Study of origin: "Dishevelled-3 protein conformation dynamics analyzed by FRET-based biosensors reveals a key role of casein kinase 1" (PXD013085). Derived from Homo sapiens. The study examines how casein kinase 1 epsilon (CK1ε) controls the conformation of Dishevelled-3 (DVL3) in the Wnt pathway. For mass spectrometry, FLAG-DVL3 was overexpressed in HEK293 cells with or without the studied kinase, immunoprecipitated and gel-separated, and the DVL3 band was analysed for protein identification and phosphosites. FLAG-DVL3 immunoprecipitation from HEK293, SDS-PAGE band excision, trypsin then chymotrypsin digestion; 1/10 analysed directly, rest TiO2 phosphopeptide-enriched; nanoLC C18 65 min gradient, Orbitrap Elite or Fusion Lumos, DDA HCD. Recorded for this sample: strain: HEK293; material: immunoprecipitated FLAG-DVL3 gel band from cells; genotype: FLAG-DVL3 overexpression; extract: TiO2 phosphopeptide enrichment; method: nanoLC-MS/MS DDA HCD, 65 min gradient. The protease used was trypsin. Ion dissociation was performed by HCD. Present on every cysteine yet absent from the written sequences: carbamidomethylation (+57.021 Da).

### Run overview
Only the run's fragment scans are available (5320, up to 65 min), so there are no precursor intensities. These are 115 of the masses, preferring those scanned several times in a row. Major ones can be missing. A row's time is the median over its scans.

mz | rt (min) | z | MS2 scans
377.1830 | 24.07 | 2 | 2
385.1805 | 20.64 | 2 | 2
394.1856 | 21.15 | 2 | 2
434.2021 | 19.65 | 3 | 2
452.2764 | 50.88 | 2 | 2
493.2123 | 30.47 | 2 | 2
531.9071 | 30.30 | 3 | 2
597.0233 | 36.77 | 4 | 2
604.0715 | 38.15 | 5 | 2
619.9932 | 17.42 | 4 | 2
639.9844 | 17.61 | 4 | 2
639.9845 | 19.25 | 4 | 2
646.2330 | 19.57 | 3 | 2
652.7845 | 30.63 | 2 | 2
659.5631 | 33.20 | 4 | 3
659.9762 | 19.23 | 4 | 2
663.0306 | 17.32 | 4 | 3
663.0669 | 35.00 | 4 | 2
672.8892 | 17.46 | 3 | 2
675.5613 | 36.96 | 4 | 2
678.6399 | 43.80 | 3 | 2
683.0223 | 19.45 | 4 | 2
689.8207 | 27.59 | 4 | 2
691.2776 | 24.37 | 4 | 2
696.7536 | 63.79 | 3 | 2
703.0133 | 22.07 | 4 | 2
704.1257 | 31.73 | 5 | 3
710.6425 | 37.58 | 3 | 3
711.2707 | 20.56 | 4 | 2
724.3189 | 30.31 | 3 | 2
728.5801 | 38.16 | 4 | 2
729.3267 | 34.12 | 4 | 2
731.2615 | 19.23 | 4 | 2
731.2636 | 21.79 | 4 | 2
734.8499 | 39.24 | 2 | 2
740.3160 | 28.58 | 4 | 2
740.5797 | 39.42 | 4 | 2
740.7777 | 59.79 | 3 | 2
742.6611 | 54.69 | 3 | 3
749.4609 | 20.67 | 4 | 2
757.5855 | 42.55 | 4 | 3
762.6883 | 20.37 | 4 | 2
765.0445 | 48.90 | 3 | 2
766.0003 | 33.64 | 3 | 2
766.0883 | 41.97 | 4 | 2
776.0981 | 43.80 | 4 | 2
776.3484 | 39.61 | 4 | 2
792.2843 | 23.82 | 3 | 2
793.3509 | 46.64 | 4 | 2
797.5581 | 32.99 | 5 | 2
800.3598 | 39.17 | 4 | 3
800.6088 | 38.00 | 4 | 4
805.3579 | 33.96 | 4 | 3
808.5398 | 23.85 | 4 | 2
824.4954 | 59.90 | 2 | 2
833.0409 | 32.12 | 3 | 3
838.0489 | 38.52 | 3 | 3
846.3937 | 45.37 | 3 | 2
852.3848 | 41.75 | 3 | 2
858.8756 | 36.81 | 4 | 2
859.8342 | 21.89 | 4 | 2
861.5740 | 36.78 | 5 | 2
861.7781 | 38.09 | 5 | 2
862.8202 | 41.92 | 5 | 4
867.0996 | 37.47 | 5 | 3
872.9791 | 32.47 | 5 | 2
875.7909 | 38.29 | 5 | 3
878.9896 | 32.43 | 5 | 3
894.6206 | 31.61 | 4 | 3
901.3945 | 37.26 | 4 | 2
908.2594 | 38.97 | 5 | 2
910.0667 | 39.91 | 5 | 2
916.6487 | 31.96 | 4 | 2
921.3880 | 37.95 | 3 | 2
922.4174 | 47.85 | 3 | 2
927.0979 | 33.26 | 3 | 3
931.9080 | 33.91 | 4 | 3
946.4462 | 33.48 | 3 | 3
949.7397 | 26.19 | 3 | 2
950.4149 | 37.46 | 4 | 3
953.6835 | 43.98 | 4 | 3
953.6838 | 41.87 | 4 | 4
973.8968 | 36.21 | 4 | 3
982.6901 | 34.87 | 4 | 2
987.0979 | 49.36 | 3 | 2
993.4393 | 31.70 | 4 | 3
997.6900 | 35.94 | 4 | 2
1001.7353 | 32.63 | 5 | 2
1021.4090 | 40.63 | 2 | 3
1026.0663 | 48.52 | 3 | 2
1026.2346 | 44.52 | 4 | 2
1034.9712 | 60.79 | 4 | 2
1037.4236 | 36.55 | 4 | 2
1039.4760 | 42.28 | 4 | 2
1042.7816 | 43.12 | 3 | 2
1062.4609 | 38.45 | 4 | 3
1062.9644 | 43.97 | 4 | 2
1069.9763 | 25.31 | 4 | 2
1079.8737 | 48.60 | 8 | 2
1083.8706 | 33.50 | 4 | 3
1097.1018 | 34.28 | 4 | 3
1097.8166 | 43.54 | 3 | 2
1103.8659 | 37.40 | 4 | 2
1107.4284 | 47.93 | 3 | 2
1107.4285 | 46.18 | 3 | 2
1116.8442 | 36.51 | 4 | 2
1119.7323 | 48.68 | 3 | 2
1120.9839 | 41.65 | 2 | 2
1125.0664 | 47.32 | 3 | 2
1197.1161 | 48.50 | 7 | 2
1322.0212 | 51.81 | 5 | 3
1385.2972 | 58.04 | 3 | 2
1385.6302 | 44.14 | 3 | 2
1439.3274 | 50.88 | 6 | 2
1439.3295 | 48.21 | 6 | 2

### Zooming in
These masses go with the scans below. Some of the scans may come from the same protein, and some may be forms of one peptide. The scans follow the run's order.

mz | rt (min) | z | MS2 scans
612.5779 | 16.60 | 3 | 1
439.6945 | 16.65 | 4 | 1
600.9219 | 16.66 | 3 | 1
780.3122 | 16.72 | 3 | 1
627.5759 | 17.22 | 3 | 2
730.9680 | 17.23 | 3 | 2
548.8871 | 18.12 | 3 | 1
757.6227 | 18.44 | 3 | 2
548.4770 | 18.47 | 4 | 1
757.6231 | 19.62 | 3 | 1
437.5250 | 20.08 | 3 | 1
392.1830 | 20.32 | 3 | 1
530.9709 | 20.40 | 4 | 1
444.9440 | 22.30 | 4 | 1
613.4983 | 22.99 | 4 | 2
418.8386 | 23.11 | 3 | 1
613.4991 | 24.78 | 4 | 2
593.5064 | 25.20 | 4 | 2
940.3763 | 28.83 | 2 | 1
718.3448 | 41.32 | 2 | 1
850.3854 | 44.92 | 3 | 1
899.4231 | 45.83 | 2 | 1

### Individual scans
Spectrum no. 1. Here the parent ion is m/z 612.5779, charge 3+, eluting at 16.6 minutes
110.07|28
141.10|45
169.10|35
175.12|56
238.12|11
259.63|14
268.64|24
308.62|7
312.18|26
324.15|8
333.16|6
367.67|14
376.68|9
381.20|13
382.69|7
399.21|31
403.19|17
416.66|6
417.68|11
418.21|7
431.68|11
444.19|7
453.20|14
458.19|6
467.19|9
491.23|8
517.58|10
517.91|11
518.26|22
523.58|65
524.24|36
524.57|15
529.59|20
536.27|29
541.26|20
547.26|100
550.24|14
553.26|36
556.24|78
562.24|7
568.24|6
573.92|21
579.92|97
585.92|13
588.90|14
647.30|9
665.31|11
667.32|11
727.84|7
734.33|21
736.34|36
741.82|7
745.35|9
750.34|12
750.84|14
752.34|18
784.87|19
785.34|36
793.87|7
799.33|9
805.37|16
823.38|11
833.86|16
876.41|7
Shortlist:
- APSERS(+79.97)GPAAS(+79.97)EHSHR - 60%
- APS(+79.97)ERSGPAAS(+79.97)EHSHR - 35%
From: Segment polarity protein dishevelled homolog DVL-3 (DVL3, Q92997)
Annotation (top candidate): 110.07 is imm H, 141.10 is a2, 169.10 is b2, 175.12 is y1, 238.12 is b3-H2O, 259.63 is y4-H2O 2+, 268.64 is y4 2+, 312.18 is y2, 324.15 is y5-H2O 2+, 333.16 is y5 2+, 367.67 is y6-H3PO4 2+, 381.20 is y3-H2O, 382.69 is b8-H3PO4 2+, 399.21 is y3, 403.19 is y7-H3PO4 2+, 416.66 is y6 2+, 431.68 is b8 2+, 458.19 is b9-H2O 2+, 467.19 is b9 2+, 518.26 is y4-H2O, 524.24 is b5-NH3, 536.27 is y4, 579.92 is p-H3PO4 3+, 588.90 is y15 3+, 647.30 is y5-H2O, 665.31 is y5, 667.32 is b7-H3PO4, 734.33 is y6-H3PO4, 805.37 is y7-H3PO4, 833.86 is y15-H3PO4 2+, 876.41 is y8-H3PO4

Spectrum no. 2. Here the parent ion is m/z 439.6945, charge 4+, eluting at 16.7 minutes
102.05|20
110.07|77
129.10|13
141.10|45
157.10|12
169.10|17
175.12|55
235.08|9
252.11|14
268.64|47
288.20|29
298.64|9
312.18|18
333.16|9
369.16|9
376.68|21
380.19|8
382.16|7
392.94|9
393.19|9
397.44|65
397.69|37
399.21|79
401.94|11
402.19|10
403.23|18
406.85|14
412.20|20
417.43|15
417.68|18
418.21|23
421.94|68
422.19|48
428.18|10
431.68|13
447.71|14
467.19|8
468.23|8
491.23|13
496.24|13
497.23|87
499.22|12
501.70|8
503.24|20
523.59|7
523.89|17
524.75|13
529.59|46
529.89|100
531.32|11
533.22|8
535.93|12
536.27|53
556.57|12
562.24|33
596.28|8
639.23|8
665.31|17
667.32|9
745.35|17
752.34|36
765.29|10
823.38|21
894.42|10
Shortlist:
- APS(+79.97)ERSGPAASEHSHR - 60%
- APSERS(+79.97)GPAASEHSHR - 35%
From: Segment polarity protein dishevelled homolog DVL-3 (DVL3, Q92997)
Annotation (top candidate): 102.05 is imm E, 110.07 is imm H, 141.10 is a2, 169.10 is b2, 175.12 is y1, 268.64 is y4 2+, 312.18 is y2, 333.16 is y5 2+, 376.68 is y6 2+, 399.21 is y3, 412.20 is y7 2+, 418.21 is b9-H3PO4 2+, 421.94 is y15 4+, 422.19 is y15 4+ isotope, 431.68 is b8 2+, 447.71 is y8 2+, 467.19 is b9 2+, 496.24 is y9 2+, 524.75 is y10 2+, 529.89 is y14 3+, 536.27 is y4, 562.24 is y15 3+, 665.31 is y5, 667.32 is b7-H3PO4, 745.35 is y14-H3PO4 2+, 752.34 is y6, 765.29 is b7, 823.38 is y7, 894.42 is y8

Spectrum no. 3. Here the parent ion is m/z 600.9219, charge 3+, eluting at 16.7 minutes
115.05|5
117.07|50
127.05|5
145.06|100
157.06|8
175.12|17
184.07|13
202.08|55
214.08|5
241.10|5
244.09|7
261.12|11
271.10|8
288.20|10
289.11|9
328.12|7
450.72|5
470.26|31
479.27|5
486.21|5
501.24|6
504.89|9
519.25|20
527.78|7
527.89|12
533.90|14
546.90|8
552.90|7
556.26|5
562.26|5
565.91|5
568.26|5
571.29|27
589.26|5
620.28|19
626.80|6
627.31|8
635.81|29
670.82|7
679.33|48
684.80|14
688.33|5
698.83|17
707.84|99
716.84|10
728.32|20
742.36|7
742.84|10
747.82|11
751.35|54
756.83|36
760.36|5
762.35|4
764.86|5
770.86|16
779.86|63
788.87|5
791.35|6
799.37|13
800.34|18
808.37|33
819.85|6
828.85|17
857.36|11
Shortlist:
- SGGSGSESDHTTRSS(+79.97)LR - 30%
- SGGSGSESDHTTRS(+79.97)SLR - 25%
- SGGSGSESDHT(+79.97)TRSSLR - 20%
- SGGSGSESDHTT(+79.97)RSSLR - 20%
From: Segment polarity protein dishevelled homolog DVL-3 (DVL3, Q92997)
Annotation (top candidate): 115.05 is internal GG, 117.07 is a2, 127.05 is b2-H2O, 145.06 is b2, 175.12 is y1, 184.07 is b3-H2O, 202.08 is b3, 261.12 is a4, 271.10 is b4-H2O, 288.20 is y2, 289.11 is b4, 328.12 is b5-H2O, 450.72 is y7 2+, 470.26 is y8-H3PO4 2+, 519.25 is y8 2+, 533.90 is y14 3+, 552.90 is y15 3+, 568.26 is p-H3PO4 3+, 571.29 is y10-H3PO4 2+, 620.28 is y10 2+, 635.81 is y11-H3PO4 2+, 679.33 is y12-H3PO4 2+, 684.80 is y11 2+, 707.84 is y13-H3PO4 2+, 728.32 is y12 2+, 747.82 is y13-H2O 2+, 751.35 is y14-H3PO4 2+, 756.83 is y13 2+, 779.86 is y15-H3PO4 2+, 800.34 is y14 2+, 808.37 is y16-H3PO4 2+, 819.85 is y15-H2O 2+, 828.85 is y15 2+, 857.36 is y16 2+

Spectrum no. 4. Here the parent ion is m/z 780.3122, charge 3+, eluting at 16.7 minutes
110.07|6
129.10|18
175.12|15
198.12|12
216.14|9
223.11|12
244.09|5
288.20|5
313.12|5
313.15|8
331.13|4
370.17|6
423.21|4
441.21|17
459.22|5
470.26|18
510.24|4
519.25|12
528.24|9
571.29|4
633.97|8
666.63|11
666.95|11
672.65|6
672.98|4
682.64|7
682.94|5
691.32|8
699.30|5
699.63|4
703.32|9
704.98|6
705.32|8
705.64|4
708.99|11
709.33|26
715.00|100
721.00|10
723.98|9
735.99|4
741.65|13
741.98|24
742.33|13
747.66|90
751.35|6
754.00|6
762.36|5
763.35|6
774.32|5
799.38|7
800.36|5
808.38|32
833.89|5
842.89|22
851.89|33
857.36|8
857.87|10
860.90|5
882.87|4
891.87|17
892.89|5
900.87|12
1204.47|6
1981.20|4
Shortlist:
- AGDS(+79.97)KSGGSGSESDHTTRSS(+79.97)LR - 25%
- AGDS(+79.97)KSGGSGSESDHTTRS(+79.97)SLR - 20%
- AGDS(+79.97)KSGGSGSESDHTT(+79.97)RSSLR - 15%
- AGDS(+79.97)KSGGSGSESDHT(+79.97)TRSSLR - 15%
- something else - 25%
From: Segment polarity protein dishevelled homolog DVL-3 (DVL3, Q92997), if the peptide is right
Annotation (top candidate): 110.07 is imm H, 175.12 is y1, 198.12 is internal KS-H2O, 216.14 is internal KS, 244.09 is b3, 288.20 is y2, 313.12 is b4-H3PO4, 441.21 is b5-H3PO4, 470.26 is y8-H3PO4 2+, 510.24 is y8-H2O 2+, 519.25 is y8 2+, 528.24 is b6-H3PO4, 571.29 is y10-H3PO4 2+, 747.66 is p-H3PO4 3+, 751.35 is y14-H3PO4 2+, 774.32 is p-H2O 3+, 799.38 is y6, 808.38 is y16-H3PO4 2+, 851.89 is y17-H3PO4 2+, 857.36 is y16 2+, 891.87 is y17-H2O 2+, 900.87 is y17 2+, 1204.47 is b14-H3PO4

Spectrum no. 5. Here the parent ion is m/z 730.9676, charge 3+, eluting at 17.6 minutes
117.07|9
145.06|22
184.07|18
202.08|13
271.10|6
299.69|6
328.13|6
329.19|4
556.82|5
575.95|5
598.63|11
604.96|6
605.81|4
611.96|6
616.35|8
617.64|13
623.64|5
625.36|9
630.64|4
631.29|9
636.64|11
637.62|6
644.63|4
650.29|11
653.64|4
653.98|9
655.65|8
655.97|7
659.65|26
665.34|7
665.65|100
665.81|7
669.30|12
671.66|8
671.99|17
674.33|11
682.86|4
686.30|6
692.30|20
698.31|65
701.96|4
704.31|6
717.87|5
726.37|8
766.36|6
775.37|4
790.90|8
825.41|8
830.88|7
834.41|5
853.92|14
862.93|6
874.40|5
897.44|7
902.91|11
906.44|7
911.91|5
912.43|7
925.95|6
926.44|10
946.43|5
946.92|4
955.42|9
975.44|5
Shortlist:
- SGGS(+79.97)GSESDHTTRSS(+79.97)LRGPR - 20%
- SGGS(+79.97)GSESDHT(+79.97)TRSSLRGPR - 15%
- SGGS(+79.97)GSESDHTTRS(+79.97)SLRGPR - 15%
- SGGS(+79.97)GSESDHTT(+79.97)RSSLRGPR - 15%
- something else - 35%
From: Segment polarity protein dishevelled homolog DVL-3 (DVL3, Q92997), if the peptide is right
Annotation (top candidate): 117.07 is a2, 145.06 is b2, 184.07 is b3-H2O, 202.08 is b3, 271.10 is b4-H3PO4, 299.69 is y5 2+, 328.13 is b5-H3PO4, 329.19 is y3, 556.82 is y10-H3PO4 2+, 605.81 is y10 2+, 625.36 is y11-H3PO4 2+, 665.34 is y11-H2O 2+, 674.33 is y11 2+, 682.86 is y12-H3PO4 2+, 698.31 is p-H3PO4 3+, 701.96 is y19 3+, 726.37 is y13-H3PO4 2+, 766.36 is y13-H2O 2+, 775.37 is y13 2+, 790.90 is y14-H3PO4 2+, 830.88 is y14-H2O 2+, 862.93 is y16-H3PO4 2+, 874.40 is y15-H2O 2+, 902.91 is y16-H2O 2+, 911.91 is y16 2+, 946.43 is y17-H3PO4 2+

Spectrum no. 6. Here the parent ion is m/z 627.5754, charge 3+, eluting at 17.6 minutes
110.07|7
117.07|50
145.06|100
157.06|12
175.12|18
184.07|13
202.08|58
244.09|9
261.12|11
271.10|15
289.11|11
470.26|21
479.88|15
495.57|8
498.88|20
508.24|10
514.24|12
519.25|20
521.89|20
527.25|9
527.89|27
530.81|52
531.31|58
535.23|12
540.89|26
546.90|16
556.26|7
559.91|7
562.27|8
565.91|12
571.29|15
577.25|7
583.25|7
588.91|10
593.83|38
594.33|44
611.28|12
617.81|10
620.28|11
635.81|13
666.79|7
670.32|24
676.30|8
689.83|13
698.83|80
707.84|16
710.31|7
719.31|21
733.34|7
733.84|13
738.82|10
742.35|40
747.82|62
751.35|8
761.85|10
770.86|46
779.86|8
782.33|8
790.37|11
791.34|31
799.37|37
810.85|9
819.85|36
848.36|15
Shortlist:
- SGGSGS(+79.97)ESDHTTRS(+79.97)SLR - 30%
- SGGSGS(+79.97)ESDHT(+79.97)TRSSLR - 25%
- SGGSGS(+79.97)ESDHTT(+79.97)RSSLR - 25%
- SGGSGS(+79.97)ESDHTTRSS(+79.97)LR - 20%
From: Segment polarity protein dishevelled homolog DVL-3 (DVL3, Q92997)
Annotation (top candidate): 110.07 is imm H, 117.07 is a2, 145.06 is b2, 175.12 is y1, 184.07 is b3-H2O, 202.08 is b3, 261.12 is a4, 271.10 is b4-H2O, 289.11 is b4, 470.26 is y8-H3PO4 2+, 519.25 is y8 2+, 571.29 is y10-H3PO4 2+, 611.28 is y10-H2O 2+, 620.28 is y10 2+, 635.81 is y11-H3PO4 2+, 719.31 is y12-H3PO4 2+, 747.82 is y13-H3PO4 2+, 791.34 is y14-H3PO4 2+, 819.85 is y15-H3PO4 2+, 848.36 is y16-H3PO4 2+

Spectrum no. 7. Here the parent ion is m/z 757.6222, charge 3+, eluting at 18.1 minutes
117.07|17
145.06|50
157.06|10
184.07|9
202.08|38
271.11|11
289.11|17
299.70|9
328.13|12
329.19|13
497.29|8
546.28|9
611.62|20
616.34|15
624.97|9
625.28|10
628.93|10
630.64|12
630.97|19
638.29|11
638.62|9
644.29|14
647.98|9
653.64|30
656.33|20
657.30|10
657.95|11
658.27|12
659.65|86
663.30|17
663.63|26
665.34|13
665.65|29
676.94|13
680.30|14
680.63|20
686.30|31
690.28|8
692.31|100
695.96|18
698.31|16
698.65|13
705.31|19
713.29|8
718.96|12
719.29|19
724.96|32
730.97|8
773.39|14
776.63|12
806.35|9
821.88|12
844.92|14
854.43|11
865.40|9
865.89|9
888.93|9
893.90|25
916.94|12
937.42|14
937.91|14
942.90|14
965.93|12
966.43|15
Shortlist:
- SGGSGSESDHT(+79.97)TRS(+79.97)S(+79.97)LRGPR - 15%
- SGGSGSESDHT(+79.97)T(+79.97)RSS(+79.97)LRGPR - 15%
- SGGSGSESDHT(+79.97)T(+79.97)RS(+79.97)SLRGPR - 10%
- SGGSGSES(+79.97)DHTT(+79.97)RSS(+79.97)LRGPR - 10%
- something else - 50%
From: Segment polarity protein dishevelled homolog DVL-3 (DVL3, Q92997), if the peptide is right
Annotation (top candidate): 117.07 is a2, 145.06 is b2, 184.07 is b3-H2O, 202.08 is b3, 271.11 is b4-H2O, 289.11 is b4, 299.70 is y5 2+, 328.13 is b5-H2O, 329.19 is y3, 546.28 is y9-H3PO4 2+, 705.31 is y11-H3PO4 2+, 724.96 is p-H3PO4 3+, 942.90 is y16-H3PO4 2+

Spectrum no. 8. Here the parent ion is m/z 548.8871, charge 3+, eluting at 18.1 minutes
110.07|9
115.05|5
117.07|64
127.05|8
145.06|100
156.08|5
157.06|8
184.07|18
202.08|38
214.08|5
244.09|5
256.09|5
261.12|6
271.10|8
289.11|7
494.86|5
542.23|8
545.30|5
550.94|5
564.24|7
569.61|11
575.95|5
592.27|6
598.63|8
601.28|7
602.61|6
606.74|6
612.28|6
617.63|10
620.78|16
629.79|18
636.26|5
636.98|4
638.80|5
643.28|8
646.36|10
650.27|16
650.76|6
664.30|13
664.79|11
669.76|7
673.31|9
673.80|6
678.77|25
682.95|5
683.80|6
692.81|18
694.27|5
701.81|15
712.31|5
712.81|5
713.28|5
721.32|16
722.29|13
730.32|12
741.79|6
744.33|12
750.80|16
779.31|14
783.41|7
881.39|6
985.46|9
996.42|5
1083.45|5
Shortlist:
- SGGSGSESDHTT(+79.97)RSSL - 55%
- SGGSGSESDHTTRS(+79.97)SL - 20%
- SGGSGSESDHTTRSS(+79.97)L - 20%
From: Segment polarity protein dishevelled homolog DVL-3 (DVL3, Q92997)
Annotation (top candidate): 110.07 is imm H, 115.05 is internal GG, 117.07 is a2, 127.05 is b2-H2O, 145.06 is b2, 184.07 is b3-H2O, 202.08 is b3, 261.12 is a4, 271.10 is b4-H2O, 289.11 is b4, 542.23 is y9 2+, 545.30 is y5-H3PO4, 601.28 is y11-H3PO4 2+, 606.74 is y10 2+, 629.79 is y12-H3PO4 2+, 643.28 is y5, 646.36 is y6-H3PO4, 673.31 is y13-H3PO4 2+, 678.77 is y12 2+, 701.81 is y14-H3PO4 2+, 713.28 is y13-H2O 2+, 722.29 is y13 2+, 730.32 is y15-H3PO4 2+, 741.79 is y14-H2O 2+, 744.33 is y6, 750.80 is y14 2+, 779.31 is y15 2+, 783.41 is y7-H3PO4, 881.39 is y7, 985.46 is y9-H3PO4, 996.42 is y8, 1083.45 is y9

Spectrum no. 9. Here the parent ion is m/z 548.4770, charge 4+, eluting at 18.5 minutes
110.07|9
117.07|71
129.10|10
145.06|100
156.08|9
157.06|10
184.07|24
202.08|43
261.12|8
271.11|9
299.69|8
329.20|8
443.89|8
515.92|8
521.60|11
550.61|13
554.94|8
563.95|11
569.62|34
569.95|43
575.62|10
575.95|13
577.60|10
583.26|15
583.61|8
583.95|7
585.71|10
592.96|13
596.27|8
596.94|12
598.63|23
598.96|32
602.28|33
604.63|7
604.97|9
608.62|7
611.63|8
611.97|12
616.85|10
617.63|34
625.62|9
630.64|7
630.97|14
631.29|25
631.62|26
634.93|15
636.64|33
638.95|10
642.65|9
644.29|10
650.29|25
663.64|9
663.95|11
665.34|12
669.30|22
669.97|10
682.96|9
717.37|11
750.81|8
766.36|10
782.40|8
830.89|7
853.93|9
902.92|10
Shortlist:
- SGGSGSESDHTTRS(+79.97)S(+79.97)LRGPR - 15%
- SGGSGSESDHT(+79.97)TRSS(+79.97)LRGPR - 15%
- SGGSGSESDHTT(+79.97)RSS(+79.97)LRGPR - 10%
- SGGSGSESDHT(+79.97)T(+79.97)RSSLRGPR - 10%
- something else - 50%
From: Segment polarity protein dishevelled homolog DVL-3 (DVL3, Q92997), if the peptide is right
Annotation (top candidate): 110.07 is imm H, 117.07 is a2, 145.06 is b2, 184.07 is b3-H2O, 202.08 is b3, 271.11 is b4-H2O, 299.69 is y5 2+, 329.20 is y3, 634.93 is y16 3+, 663.95 is y17 3+, 665.34 is y11-H3PO4 2+, 682.96 is y18 3+, 766.36 is y13-H3PO4 2+, 830.89 is y14-H3PO4 2+, 902.92 is y16-H3PO4 2+

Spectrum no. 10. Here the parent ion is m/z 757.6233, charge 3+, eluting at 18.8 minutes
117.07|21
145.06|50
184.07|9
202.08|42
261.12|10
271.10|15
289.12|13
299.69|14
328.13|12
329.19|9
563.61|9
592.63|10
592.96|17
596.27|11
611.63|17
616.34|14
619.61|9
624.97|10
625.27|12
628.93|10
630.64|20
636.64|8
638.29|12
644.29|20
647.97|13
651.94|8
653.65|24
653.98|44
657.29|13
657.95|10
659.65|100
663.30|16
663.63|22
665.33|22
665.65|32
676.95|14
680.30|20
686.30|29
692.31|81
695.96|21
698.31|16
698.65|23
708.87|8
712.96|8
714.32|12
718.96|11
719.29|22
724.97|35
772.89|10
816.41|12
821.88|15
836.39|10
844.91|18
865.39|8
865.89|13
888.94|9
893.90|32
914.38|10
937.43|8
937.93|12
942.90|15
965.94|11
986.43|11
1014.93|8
Shortlist:
- SGGSGSES(+79.97)DHTTRS(+79.97)S(+79.97)LRGPR - 15%
- SGGSGSES(+79.97)DHTT(+79.97)RSS(+79.97)LRGPR - 15%
- SGGSGSES(+79.97)DHT(+79.97)TRSS(+79.97)LRGPR - 10%
- SGGSGSES(+79.97)DHTT(+79.97)RS(+79.97)SLRGPR - 5%
- something else - 55%
From: Segment polarity protein dishevelled homolog DVL-3 (DVL3, Q92997), if the peptide is right
Annotation (top candidate): 117.07 is a2, 145.06 is b2, 184.07 is b3-H2O, 202.08 is b3, 261.12 is a4, 271.10 is b4-H2O, 289.12 is b4, 299.69 is y5 2+, 328.13 is b5-H2O, 329.19 is y3, 665.33 is y11-H3PO4 2+, 714.32 is y11 2+, 724.97 is p-H3PO4 3+, 914.38 is y15-H3PO4 2+, 942.90 is y16-H3PO4 2+, 1014.93 is y18-H3PO4 2+

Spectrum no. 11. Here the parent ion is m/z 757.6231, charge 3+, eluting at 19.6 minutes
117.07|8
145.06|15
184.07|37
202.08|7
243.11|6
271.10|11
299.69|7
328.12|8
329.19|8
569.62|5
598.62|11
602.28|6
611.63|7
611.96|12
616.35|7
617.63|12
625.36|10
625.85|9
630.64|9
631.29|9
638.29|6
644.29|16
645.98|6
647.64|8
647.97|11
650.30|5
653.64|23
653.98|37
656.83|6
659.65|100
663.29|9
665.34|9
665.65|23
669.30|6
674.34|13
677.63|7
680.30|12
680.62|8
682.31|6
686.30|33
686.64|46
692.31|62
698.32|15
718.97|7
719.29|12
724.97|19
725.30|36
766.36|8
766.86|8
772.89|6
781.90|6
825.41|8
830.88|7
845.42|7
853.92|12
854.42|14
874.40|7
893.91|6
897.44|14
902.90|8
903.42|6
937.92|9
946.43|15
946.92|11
Shortlist:
- SGGS(+79.97)GSES(+79.97)DHTTRSS(+79.97)LRGPR - 10%
- S(+79.97)GGSGSES(+79.97)DHTTRSS(+79.97)LRGPR - 10%
- SGGS(+79.97)GSES(+79.97)DHTTRS(+79.97)SLRGPR - 5%
- S(+79.97)GGSGSES(+79.97)DHTTRS(+79.97)SLRGPR - 5%
- something else - 70%
From: Segment polarity protein dishevelled homolog DVL-3 (DVL3, Q92997), if the peptide is right
Annotation (top candidate): 117.07 is a2, 145.06 is b2, 184.07 is b3-H2O, 202.08 is b3, 271.10 is b4-H3PO4, 299.69 is y5 2+, 328.12 is b5-H3PO4, 329.19 is y3, 665.34 is y11-H2O 2+, 674.34 is y11 2+, 724.97 is p-H3PO4 3+, 725.30 is p-H3PO4 3+ isotope, 766.36 is y13-H3PO4 2+, 766.86 is y13-H3PO4 2+ isotope, 830.88 is y14-H3PO4 2+, 874.40 is y15-H3PO4 2+, 902.90 is y16-H3PO4 2+

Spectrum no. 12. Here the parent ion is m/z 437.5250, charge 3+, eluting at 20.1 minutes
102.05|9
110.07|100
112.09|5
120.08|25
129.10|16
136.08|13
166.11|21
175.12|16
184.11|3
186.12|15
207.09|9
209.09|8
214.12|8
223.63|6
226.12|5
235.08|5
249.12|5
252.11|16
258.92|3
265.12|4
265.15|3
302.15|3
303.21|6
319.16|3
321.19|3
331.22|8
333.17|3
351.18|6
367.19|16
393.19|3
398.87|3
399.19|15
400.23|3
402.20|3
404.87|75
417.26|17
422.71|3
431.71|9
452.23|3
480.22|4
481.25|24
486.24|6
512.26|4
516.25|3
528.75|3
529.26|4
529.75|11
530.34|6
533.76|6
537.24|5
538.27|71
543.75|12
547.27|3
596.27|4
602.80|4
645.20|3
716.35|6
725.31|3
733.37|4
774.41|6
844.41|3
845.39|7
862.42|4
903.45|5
Shortlist:
- HNVEGFT(+79.97)DRR - 99%
From: Segment polarity protein dishevelled homolog DVL-3 (DVL3, Q92997)
Annotation: 102.05 is imm E, 110.07 is imm H, 112.09 is imm R-NH3, 120.08 is imm F, 166.11 is y2 2+, 175.12 is y1, 186.12 is internal NV-CO, 214.12 is internal NV, 223.63 is y3 2+, 235.08 is b2-NH3, 252.11 is b2, 265.15 is y4-H3PO4 2+, 331.22 is y2, 333.17 is b3-H2O, 351.18 is b3, 367.19 is y6-H3PO4 2+, 404.87 is p-H3PO4 3+, 431.71 is y7-H3PO4 2+, 480.22 is b4, 481.25 is y8-H3PO4 2+, 537.24 is b5, 538.27 is y9-H3PO4 2+, 733.37 is y6-H3PO4, 862.42 is y7-H3PO4

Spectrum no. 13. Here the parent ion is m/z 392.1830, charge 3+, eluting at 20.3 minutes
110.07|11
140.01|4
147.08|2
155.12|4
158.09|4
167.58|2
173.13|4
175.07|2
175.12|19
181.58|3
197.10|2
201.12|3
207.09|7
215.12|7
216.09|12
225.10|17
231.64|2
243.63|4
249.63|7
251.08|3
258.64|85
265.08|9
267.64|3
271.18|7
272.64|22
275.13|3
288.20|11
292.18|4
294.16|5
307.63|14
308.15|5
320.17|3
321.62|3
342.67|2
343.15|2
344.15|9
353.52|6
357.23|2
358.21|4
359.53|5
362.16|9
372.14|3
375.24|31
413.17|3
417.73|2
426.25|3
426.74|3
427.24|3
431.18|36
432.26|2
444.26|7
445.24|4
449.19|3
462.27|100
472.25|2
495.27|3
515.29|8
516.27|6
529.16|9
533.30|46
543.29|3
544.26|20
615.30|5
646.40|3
Shortlist:
- SHHS(+79.97)LASSLR - 99%
From: Segment polarity protein dishevelled homolog DVL-3 (DVL3, Q92997)
Annotation: 110.07 is imm H, 147.08 is internal SS-CO, 158.09 is y1-NH3, 173.13 is internal SL-CO, 175.07 is internal SS, 175.12 is y1, 181.58 is b3 2+, 197.10 is a2, 201.12 is internal SL, 207.09 is b2-H2O, 216.09 is b4-H3PO4 2+, 225.10 is b2, 231.64 is y4 2+, 265.08 is b4 2+, 271.18 is y2-NH3, 272.64 is b5-H3PO4 2+, 275.13 is internal HH, 288.20 is y2, 308.15 is b6-H3PO4 2+, 321.62 is b5 2+, 344.15 is b3-H2O, 357.23 is y3-H2O, 358.21 is y3-NH3, 359.53 is p-H3PO4 3+, 362.16 is b3, 375.24 is y3, 426.74 is y8-H3PO4 2+, 427.24 is y8-H3PO4 2+ isotope, 431.18 is b4-H3PO4, 444.26 is y4-H2O, 445.24 is y4-NH3, 462.27 is y4, 495.27 is y9-H3PO4 2+, 515.29 is y5-H2O, 529.16 is b4, 533.30 is y5, 544.26 is y9 2+, 615.30 is b6-H3PO4, 646.40 is y6

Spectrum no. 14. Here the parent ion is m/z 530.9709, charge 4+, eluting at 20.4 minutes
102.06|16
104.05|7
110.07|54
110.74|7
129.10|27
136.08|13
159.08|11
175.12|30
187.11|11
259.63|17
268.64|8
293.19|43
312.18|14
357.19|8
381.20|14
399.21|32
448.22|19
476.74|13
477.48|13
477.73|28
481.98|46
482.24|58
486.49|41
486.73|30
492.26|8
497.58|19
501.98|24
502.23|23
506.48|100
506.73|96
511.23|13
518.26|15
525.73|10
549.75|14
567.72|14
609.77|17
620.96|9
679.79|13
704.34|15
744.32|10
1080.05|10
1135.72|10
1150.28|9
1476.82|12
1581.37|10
Shortlist:
- ERAPS(+79.97)ERSGPAASEHS(+79.97)HR - 30%
- ERAPS(+79.97)ERSGPAAS(+79.97)EHSHR - 25%
- ERAPSERS(+79.97)GPAASEHS(+79.97)HR - 20%
- ERAPSERS(+79.97)GPAAS(+79.97)EHSHR - 15%
From: Segment polarity protein dishevelled homolog DVL-3 (DVL3, Q92997)
Annotation (top candidate): 102.06 is a1, 110.07 is imm H, 175.12 is y1, 259.63 is y4-H3PO4 2+, 312.18 is y2, 357.19 is b3, 381.20 is y3-H3PO4, 448.22 is b8-H3PO4 2+, 476.74 is b9-H3PO4 2+, 506.48 is p-H3PO4 4+, 506.73 is p-H3PO4 4+ isotope, 518.26 is y4-H3PO4, 525.73 is b9 2+, 609.77 is b11 2+, 679.79 is b13-H2O 2+, 704.34 is b14-H3PO4 2+, 744.32 is b14-H2O 2+

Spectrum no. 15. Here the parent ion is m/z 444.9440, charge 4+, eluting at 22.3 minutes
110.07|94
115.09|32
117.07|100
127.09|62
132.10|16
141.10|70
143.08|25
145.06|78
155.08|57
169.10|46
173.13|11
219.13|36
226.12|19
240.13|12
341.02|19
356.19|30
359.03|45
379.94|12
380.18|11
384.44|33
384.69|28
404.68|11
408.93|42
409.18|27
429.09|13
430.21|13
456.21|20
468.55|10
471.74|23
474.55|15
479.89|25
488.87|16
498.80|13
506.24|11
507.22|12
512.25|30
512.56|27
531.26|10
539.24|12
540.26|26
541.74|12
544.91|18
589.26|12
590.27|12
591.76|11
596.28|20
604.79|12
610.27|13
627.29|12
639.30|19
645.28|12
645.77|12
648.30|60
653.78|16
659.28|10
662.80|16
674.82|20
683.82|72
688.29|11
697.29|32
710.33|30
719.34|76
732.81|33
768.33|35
Shortlist:
- SGPAASEHS(+79.97)HRSHHSL - 55%
- SGPAASEHSHRS(+79.97)HHSL - 40%
From: Segment polarity protein dishevelled homolog DVL-3 (DVL3, Q92997)
Annotation (top candidate): 110.07 is imm H, 115.09 is internal AA-CO, 117.07 is a2, 127.09 is internal GP-CO, 132.10 is y1, 141.10 is internal PA-CO, 143.08 is internal AA, 145.06 is b2, 155.08 is internal GP, 169.10 is internal PA, 219.13 is y2, 226.12 is internal GPA, 240.13 is internal PAA, 356.19 is y3, 408.93 is y14 4+, 409.18 is y14 4+ isotope, 456.21 is internal PAASE, 471.74 is y8-H3PO4 2+, 488.87 is y12 3+, 512.56 is y13 3+, 540.26 is y9-H3PO4 2+, 544.91 is y14 3+, 589.26 is y9 2+, 604.79 is y10-H3PO4 2+, 648.30 is y11-H3PO4 2+, 683.82 is y12-H3PO4 2+, 688.29 is y11-H2O 2+, 697.29 is y11 2+, 719.34 is y13-H3PO4 2+, 732.81 is y12 2+, 768.33 is y13 2+

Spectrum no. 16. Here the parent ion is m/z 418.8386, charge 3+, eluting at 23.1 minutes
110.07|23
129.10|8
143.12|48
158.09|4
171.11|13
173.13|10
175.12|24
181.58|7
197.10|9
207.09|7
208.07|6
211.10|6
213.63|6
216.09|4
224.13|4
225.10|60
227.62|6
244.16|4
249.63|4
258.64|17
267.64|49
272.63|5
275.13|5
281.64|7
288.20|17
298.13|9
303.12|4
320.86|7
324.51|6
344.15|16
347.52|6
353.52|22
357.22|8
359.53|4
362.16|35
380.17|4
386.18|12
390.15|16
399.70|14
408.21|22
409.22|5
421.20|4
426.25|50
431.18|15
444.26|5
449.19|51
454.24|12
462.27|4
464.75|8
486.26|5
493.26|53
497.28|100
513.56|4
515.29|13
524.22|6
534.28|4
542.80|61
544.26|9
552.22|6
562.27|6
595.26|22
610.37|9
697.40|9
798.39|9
Against scan 13, this peptide measures about 79.97 Da heavier. The peaks in common include scan 13's b2, b3, b3 2+, y1 and y2.
Shortlist:
- SHHSLAS(+79.97)S(+79.97)LR - 95%
From: Segment polarity protein dishevelled homolog DVL-3 (DVL3, Q92997)
Annotation: 110.07 is imm H, 158.09 is y1-NH3, 175.12 is y1, 181.58 is b3 2+, 197.10 is a2, 207.09 is b2-H2O, 216.09 is b4-H2O 2+, 225.10 is b2, 272.63 is b5-H2O 2+, 281.64 is b5 2+, 288.20 is y2, 298.13 is y5-H3PO4 2+, 344.15 is b3-H2O, 357.22 is y3-H3PO4, 362.16 is b3, 386.18 is p-H3PO4 3+, 409.22 is internal HSLA, 421.20 is a4, 431.18 is b4-H2O, 449.19 is b4, 524.22 is y4-H3PO4, 534.28 is a5, 544.26 is b5-H2O, 562.27 is b5, 595.26 is y5-H3PO4

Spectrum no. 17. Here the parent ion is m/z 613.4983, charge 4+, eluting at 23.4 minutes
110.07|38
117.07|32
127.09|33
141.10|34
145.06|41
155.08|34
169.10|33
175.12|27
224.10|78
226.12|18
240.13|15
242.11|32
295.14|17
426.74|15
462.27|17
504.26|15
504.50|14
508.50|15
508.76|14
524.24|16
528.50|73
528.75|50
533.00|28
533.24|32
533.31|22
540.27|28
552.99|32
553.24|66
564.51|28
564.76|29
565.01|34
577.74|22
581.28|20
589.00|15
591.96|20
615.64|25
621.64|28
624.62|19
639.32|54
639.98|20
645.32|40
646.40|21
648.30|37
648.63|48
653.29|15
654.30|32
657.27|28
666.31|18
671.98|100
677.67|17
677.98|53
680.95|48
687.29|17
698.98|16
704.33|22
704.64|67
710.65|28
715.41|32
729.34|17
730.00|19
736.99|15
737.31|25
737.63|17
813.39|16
Shortlist:
- SGPAASEHS(+79.97)HRS(+79.97)HHS(+79.97)LASSLR - 30%
- SGPAAS(+79.97)EHS(+79.97)HRSHHS(+79.97)LASSLR - 30%
- SGPAAS(+79.97)EHSHRS(+79.97)HHS(+79.97)LASSLR - 20%
- something else - 20%
From: Segment polarity protein dishevelled homolog DVL-3 (DVL3, Q92997), if the peptide is right
Annotation (top candidate): 110.07 is imm H, 117.07 is a2, 145.06 is b2, 175.12 is y1, 224.10 is b3-H2O, 226.12 is internal GPA, 240.13 is internal PAA, 242.11 is b3, 295.14 is b4-H2O, 426.74 is y8-H3PO4 2+, 462.27 is y4, 589.00 is p-H3PO4 4+, 715.41 is y7-H3PO4, 737.31 is b8, 813.39 is y7

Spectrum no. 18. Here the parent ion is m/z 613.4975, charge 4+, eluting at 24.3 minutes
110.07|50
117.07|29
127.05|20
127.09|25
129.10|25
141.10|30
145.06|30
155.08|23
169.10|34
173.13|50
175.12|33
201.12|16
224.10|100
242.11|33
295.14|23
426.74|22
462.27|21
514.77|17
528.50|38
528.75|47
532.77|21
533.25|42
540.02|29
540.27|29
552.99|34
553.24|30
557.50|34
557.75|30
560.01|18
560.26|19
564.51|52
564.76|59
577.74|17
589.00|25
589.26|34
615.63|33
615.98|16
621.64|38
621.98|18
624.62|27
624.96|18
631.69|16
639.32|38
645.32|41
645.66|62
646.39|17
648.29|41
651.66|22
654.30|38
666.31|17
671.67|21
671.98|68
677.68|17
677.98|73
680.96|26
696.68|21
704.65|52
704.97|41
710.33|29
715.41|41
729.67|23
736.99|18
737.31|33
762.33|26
Shortlist:
- SGPAASEHS(+79.97)HRS(+79.97)HHS(+79.97)LASSLR - 20%
- SGPAAS(+79.97)EHS(+79.97)HRSHHS(+79.97)LASSLR - 15%
- S(+79.97)GPAASEHS(+79.97)HRSHHS(+79.97)LASSLR - 15%
- SGPAAS(+79.97)EHSHRS(+79.97)HHS(+79.97)LASSLR - 10%
- something else - 40%
From: Segment polarity protein dishevelled homolog DVL-3 (DVL3, Q92997), if the peptide is right
Annotation (top candidate): 110.07 is imm H, 117.07 is a2, 127.05 is b2-H2O, 145.06 is b2, 175.12 is y1, 224.10 is b3-H2O, 242.11 is b3, 295.14 is b4-H2O, 426.74 is y8-H3PO4 2+, 462.27 is y4, 589.00 is p-H3PO4 4+, 589.26 is p-H3PO4 4+ isotope, 646.39 is y6, 715.41 is y7-H3PO4, 737.31 is b8

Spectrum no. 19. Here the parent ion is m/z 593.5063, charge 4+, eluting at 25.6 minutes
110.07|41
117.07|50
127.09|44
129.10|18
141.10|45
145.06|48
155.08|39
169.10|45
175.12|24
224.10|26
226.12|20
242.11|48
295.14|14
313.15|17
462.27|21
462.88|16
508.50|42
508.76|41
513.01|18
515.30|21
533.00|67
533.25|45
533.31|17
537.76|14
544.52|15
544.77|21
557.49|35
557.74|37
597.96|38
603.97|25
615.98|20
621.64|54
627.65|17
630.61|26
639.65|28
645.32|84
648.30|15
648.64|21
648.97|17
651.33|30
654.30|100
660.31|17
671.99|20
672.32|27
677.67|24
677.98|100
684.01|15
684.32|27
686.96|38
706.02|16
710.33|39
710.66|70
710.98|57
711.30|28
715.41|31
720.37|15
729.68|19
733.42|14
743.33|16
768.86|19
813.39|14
Shortlist:
- SGPAASEHS(+79.97)HRSHHS(+79.97)LASSLR - 30%
- SGPAASEHSHRS(+79.97)HHS(+79.97)LASSLR - 30%
- SGPAAS(+79.97)EHSHRSHHS(+79.97)LASSLR - 10%
- SGPAASEHS(+79.97)HRS(+79.97)HHSLASSLR - 10%
- something else - 20%
From: Segment polarity protein dishevelled homolog DVL-3 (DVL3, Q92997), if the peptide is right
Annotation (top candidate): 110.07 is imm H, 117.07 is a2, 145.06 is b2, 175.12 is y1, 224.10 is b3-H2O, 226.12 is internal GPA, 242.11 is b3, 295.14 is b4-H2O, 313.15 is b4, 462.27 is y4, 515.30 is y5-H2O, 533.31 is y5, 686.96 is y17 3+, 711.30 is b13 2+, 715.41 is y7-H3PO4, 768.86 is y13-H3PO4 2+, 813.39 is y7

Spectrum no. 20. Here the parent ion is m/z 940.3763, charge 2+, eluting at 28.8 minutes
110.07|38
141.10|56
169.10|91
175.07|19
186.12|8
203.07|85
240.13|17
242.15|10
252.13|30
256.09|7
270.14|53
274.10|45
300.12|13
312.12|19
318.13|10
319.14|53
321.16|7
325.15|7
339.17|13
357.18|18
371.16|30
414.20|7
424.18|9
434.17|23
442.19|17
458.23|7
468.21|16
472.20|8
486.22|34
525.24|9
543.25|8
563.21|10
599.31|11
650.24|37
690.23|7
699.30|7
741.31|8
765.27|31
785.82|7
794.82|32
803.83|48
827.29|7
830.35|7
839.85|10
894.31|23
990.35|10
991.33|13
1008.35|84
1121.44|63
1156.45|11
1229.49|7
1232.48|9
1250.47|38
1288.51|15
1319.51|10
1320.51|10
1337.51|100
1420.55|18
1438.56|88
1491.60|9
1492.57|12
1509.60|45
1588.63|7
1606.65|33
Shortlist:
- SDAPATSEINEDSEDHY - 99%
From: Tetratricopeptide repeat protein 14 (TTC14, Q96N46)
Annotation: 110.07 is imm H, 141.10 is internal AP-CO, 169.10 is internal AP, 175.07 is a2, 203.07 is b2, 240.13 is internal APA, 252.13 is internal PAT-H2O, 256.09 is b3-H2O, 270.14 is internal PAT, 274.10 is b3, 300.12 is internal TSE-H2O, 318.13 is internal TSE, 319.14 is y2, 339.17 is internal EIN-H2O, 357.18 is internal EIN, 371.16 is b4, 414.20 is a5, 424.18 is b5-H2O, 434.17 is y3, 442.19 is b5, 472.20 is internal INED, 486.22 is internal EINE, 543.25 is b6, 563.21 is y4, 650.24 is y5, 741.31 is b8-H2O, 765.27 is y6, 794.82 is y14-H2O 2+, 803.83 is y14 2+, 830.35 is y15-H2O 2+, 894.31 is y7, 991.33 is y8-NH3, 1008.35 is y8, 1121.44 is y9, 1232.48 is y10-H2O, 1250.47 is y10, 1319.51 is y11-H2O, 1320.51 is y11-H2O isotope, 1337.51 is y11, 1420.55 is y12-H2O, 1438.56 is y12, 1492.57 is y13-NH3, 1509.60 is y13, 1588.63 is y14-H2O, 1606.65 is y14

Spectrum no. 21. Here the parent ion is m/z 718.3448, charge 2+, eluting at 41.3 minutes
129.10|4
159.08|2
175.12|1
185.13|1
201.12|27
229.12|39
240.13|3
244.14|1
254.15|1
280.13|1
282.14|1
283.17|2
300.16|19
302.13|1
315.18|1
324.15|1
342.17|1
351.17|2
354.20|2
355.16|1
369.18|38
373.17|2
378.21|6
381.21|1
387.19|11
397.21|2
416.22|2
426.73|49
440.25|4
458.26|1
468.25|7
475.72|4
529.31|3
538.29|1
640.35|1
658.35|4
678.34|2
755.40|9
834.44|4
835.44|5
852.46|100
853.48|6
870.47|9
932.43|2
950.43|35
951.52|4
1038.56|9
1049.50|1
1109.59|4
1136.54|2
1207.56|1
Shortlist:
- DLASVPPELTAS(+79.97)R - 95%
- DLASVPPELT(+79.97)ASR - 5%
From: Segment polarity protein dishevelled homolog DVL-3 (DVL3, Q92997)
Annotation (top candidate): 159.08 is internal AS, 175.12 is y1, 185.13 is internal LA, 201.12 is a2, 229.12 is b2, 244.14 is y2-H3PO4, 282.14 is b3-H2O, 300.16 is b3, 315.18 is y3-H3PO4, 324.15 is internal PPE, 369.18 is b4-H2O, 378.21 is y7-H3PO4 2+, 381.21 is internal SVPP, 387.19 is b4, 416.22 is y4-H3PO4, 426.73 is y8-H3PO4 2+, 468.25 is b5-H2O, 475.72 is y8 2+, 529.31 is y5-H3PO4, 538.29 is internal PPELT, 658.35 is y6-H3PO4, 755.40 is y7-H3PO4, 852.46 is y8-H3PO4, 932.43 is y8-H2O, 950.43 is y8, 951.52 is y9-H3PO4, 1038.56 is y10-H3PO4, 1049.50 is y9, 1109.59 is y11-H3PO4, 1136.54 is y10

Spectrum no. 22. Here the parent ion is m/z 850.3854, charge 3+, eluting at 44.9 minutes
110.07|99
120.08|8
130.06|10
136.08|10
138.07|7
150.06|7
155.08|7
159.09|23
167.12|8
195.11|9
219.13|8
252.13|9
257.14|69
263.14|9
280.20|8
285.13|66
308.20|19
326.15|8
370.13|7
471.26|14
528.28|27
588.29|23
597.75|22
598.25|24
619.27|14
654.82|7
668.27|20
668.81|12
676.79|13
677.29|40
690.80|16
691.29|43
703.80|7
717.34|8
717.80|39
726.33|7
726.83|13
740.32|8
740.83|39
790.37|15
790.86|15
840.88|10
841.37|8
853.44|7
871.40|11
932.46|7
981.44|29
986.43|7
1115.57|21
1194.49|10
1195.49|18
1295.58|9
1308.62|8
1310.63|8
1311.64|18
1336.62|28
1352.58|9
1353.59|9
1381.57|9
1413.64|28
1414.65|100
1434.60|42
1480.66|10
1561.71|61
Shortlist:
- SHHTHPS(+79.97)YGPPGVPPLYGPPMLM - 40%
- S(+79.97)HHTHPSYGPPGVPPLYGPPMLM - 30%
- SHHT(+79.97)HPSYGPPGVPPLYGPPMLM - 20%
From: Segment polarity protein dishevelled homolog DVL-3 (DVL3, Q92997)
Annotation (top candidate): 110.07 is imm H, 136.08 is imm Y, 150.06 is y1, 252.13 is internal GPP, 263.14 is y2, 308.20 is internal PPL, 326.15 is internal PPM, 471.26 is internal PPLY, 528.28 is internal PPLYG, 588.29 is y5, 668.27 is b12 2+, 668.81 is b13-H3PO4 2+, 717.34 is b14-H3PO4 2+, 717.80 is b13 2+, 871.40 is b16 2+, 932.46 is b18-H3PO4 2+, 981.44 is b18 2+, 986.43 is b9-H3PO4, 1115.57 is y10, 1336.62 is b13-H3PO4, 1434.60 is b13

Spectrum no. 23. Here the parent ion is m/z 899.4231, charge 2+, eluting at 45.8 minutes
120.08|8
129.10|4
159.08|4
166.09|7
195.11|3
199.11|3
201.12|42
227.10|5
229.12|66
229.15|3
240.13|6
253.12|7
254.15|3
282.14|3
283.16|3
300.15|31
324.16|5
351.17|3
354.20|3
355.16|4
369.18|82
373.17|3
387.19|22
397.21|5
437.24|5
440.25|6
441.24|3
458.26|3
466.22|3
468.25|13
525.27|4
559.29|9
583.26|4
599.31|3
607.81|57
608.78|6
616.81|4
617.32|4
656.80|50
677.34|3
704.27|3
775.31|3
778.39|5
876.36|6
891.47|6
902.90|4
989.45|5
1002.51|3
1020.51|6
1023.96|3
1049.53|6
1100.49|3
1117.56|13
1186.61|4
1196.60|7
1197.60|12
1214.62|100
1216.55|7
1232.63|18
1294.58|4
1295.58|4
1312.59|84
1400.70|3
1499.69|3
Against scan 21, the neutral mass is about 362.16 Da heavier. The peaks in common include scan 21's b2, b3 and b4. Moved by the same mass, divided by the ion's charge: scan 21's y8 to 1312.59 (y11 here), y8 2+ to 656.80 (y11 2+ here).
Shortlist:
- DLASVPPELTAS(+79.97)RQSF - 85%
- DLASVPPELTASRQS(+79.97)F - 15%
From: Segment polarity protein dishevelled homolog DVL-3 (DVL3, Q92997)
Annotation (top candidate): 120.08 is imm F, 159.08 is internal AS, 166.09 is y1, 195.11 is internal PP, 199.11 is internal PE-CO, 201.12 is a2, 227.10 is internal PE, 229.12 is b2, 253.12 is y2, 282.14 is b3-H2O, 300.15 is b3, 324.16 is internal PPE, 369.18 is b4-H2O, 387.19 is b4, 437.24 is internal PPEL, 468.25 is b5-H2O, 559.29 is y10-H3PO4 2+, 607.81 is y11-H3PO4 2+, 656.80 is y11 2+, 677.34 is y6-H3PO4, 704.27 is y5, 775.31 is y6, 778.39 is y7-H3PO4, 876.36 is y7, 891.47 is y8-H3PO4, 989.45 is y8, 1020.51 is y9-H3PO4, 1117.56 is y10-H3PO4, 1214.62 is y11-H3PO4, 1294.58 is y11-H2O, 1295.58 is y11-H2O isotope, 1312.59 is y11

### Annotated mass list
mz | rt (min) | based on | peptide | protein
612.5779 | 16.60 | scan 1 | APSERS(+79.97)GPAAS(+79.97)EHSHR (site uncertain) | DVL3
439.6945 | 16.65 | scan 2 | APS(+79.97)ERSGPAASEHSHR (site uncertain) | DVL3
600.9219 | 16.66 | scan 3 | SGGSGSESDHTTRSS(+79.97)LR (site uncertain) | DVL3
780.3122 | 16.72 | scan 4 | AGDS(+79.97)KSGGSGSESDHTTRSS(+79.97)LR (only a guess) | DVL3, if the peptide is right
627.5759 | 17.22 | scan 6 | SGGSGS(+79.97)ESDHTTRS(+79.97)SLR (site uncertain) | DVL3
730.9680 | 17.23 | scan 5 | SGGS(+79.97)GSESDHTTRSS(+79.97)LRGPR (only a guess) | DVL3, if the peptide is right
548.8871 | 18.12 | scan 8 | SGGSGSESDHTT(+79.97)RSSL (site uncertain) | DVL3
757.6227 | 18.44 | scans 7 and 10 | SGGSGSESDHT(+79.97)TRS(+79.97)S(+79.97)LRGPR (only a guess) | DVL3, if the peptide is right
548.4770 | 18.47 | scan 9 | SGGSGSESDHTTRS(+79.97)S(+79.97)LRGPR (only a guess) | DVL3, if the peptide is right
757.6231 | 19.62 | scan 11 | SGGS(+79.97)GSES(+79.97)DHTTRSS(+79.97)LRGPR (only a guess) | DVL3, if the peptide is right
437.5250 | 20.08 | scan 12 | HNVEGFT(+79.97)DRR | DVL3
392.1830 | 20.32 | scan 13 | SHHS(+79.97)LASSLR | DVL3
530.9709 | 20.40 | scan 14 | ERAPS(+79.97)ERSGPAASEHS(+79.97)HR (site uncertain) | DVL3
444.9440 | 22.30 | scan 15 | SGPAASEHS(+79.97)HRSHHSL (site uncertain) | DVL3
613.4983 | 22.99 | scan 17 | SGPAASEHS(+79.97)HRS(+79.97)HHS(+79.97)LASSLR (only a guess) | DVL3, if the peptide is right
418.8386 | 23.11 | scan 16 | SHHSLAS(+79.97)S(+79.97)LR | DVL3
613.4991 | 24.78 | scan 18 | SGPAASEHS(+79.97)HRS(+79.97)HHS(+79.97)LASSLR (only a guess) | DVL3, if the peptide is right
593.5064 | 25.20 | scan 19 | SGPAASEHS(+79.97)HRSHHS(+79.97)LASSLR (only a guess) | DVL3, if the peptide is right
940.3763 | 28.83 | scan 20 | SDAPATSEINEDSEDHY | TTC14
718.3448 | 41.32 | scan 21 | DLASVPPELTAS(+79.97)R (site uncertain) | DVL3
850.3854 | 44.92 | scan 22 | SHHTHPS(+79.97)YGPPGVPPLYGPPMLM (site uncertain) | DVL3
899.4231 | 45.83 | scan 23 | DLASVPPELTAS(+79.97)RQSF (site uncertain) | DVL3

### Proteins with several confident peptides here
- Scans 1, 2, 3, 6, 8, 12, 13, 14, 15, 16, 21, 22 and 23: 10 peptides of Segment polarity protein dishevelled homolog DVL-3 (DVL3, Q92997). These scans cover residues 453-462, 598-614, 618-668 and 686-701 of its 716 residues. Scans 4, 5, 7, 9, 10, 11, 17, 18 and 19 may belong here too.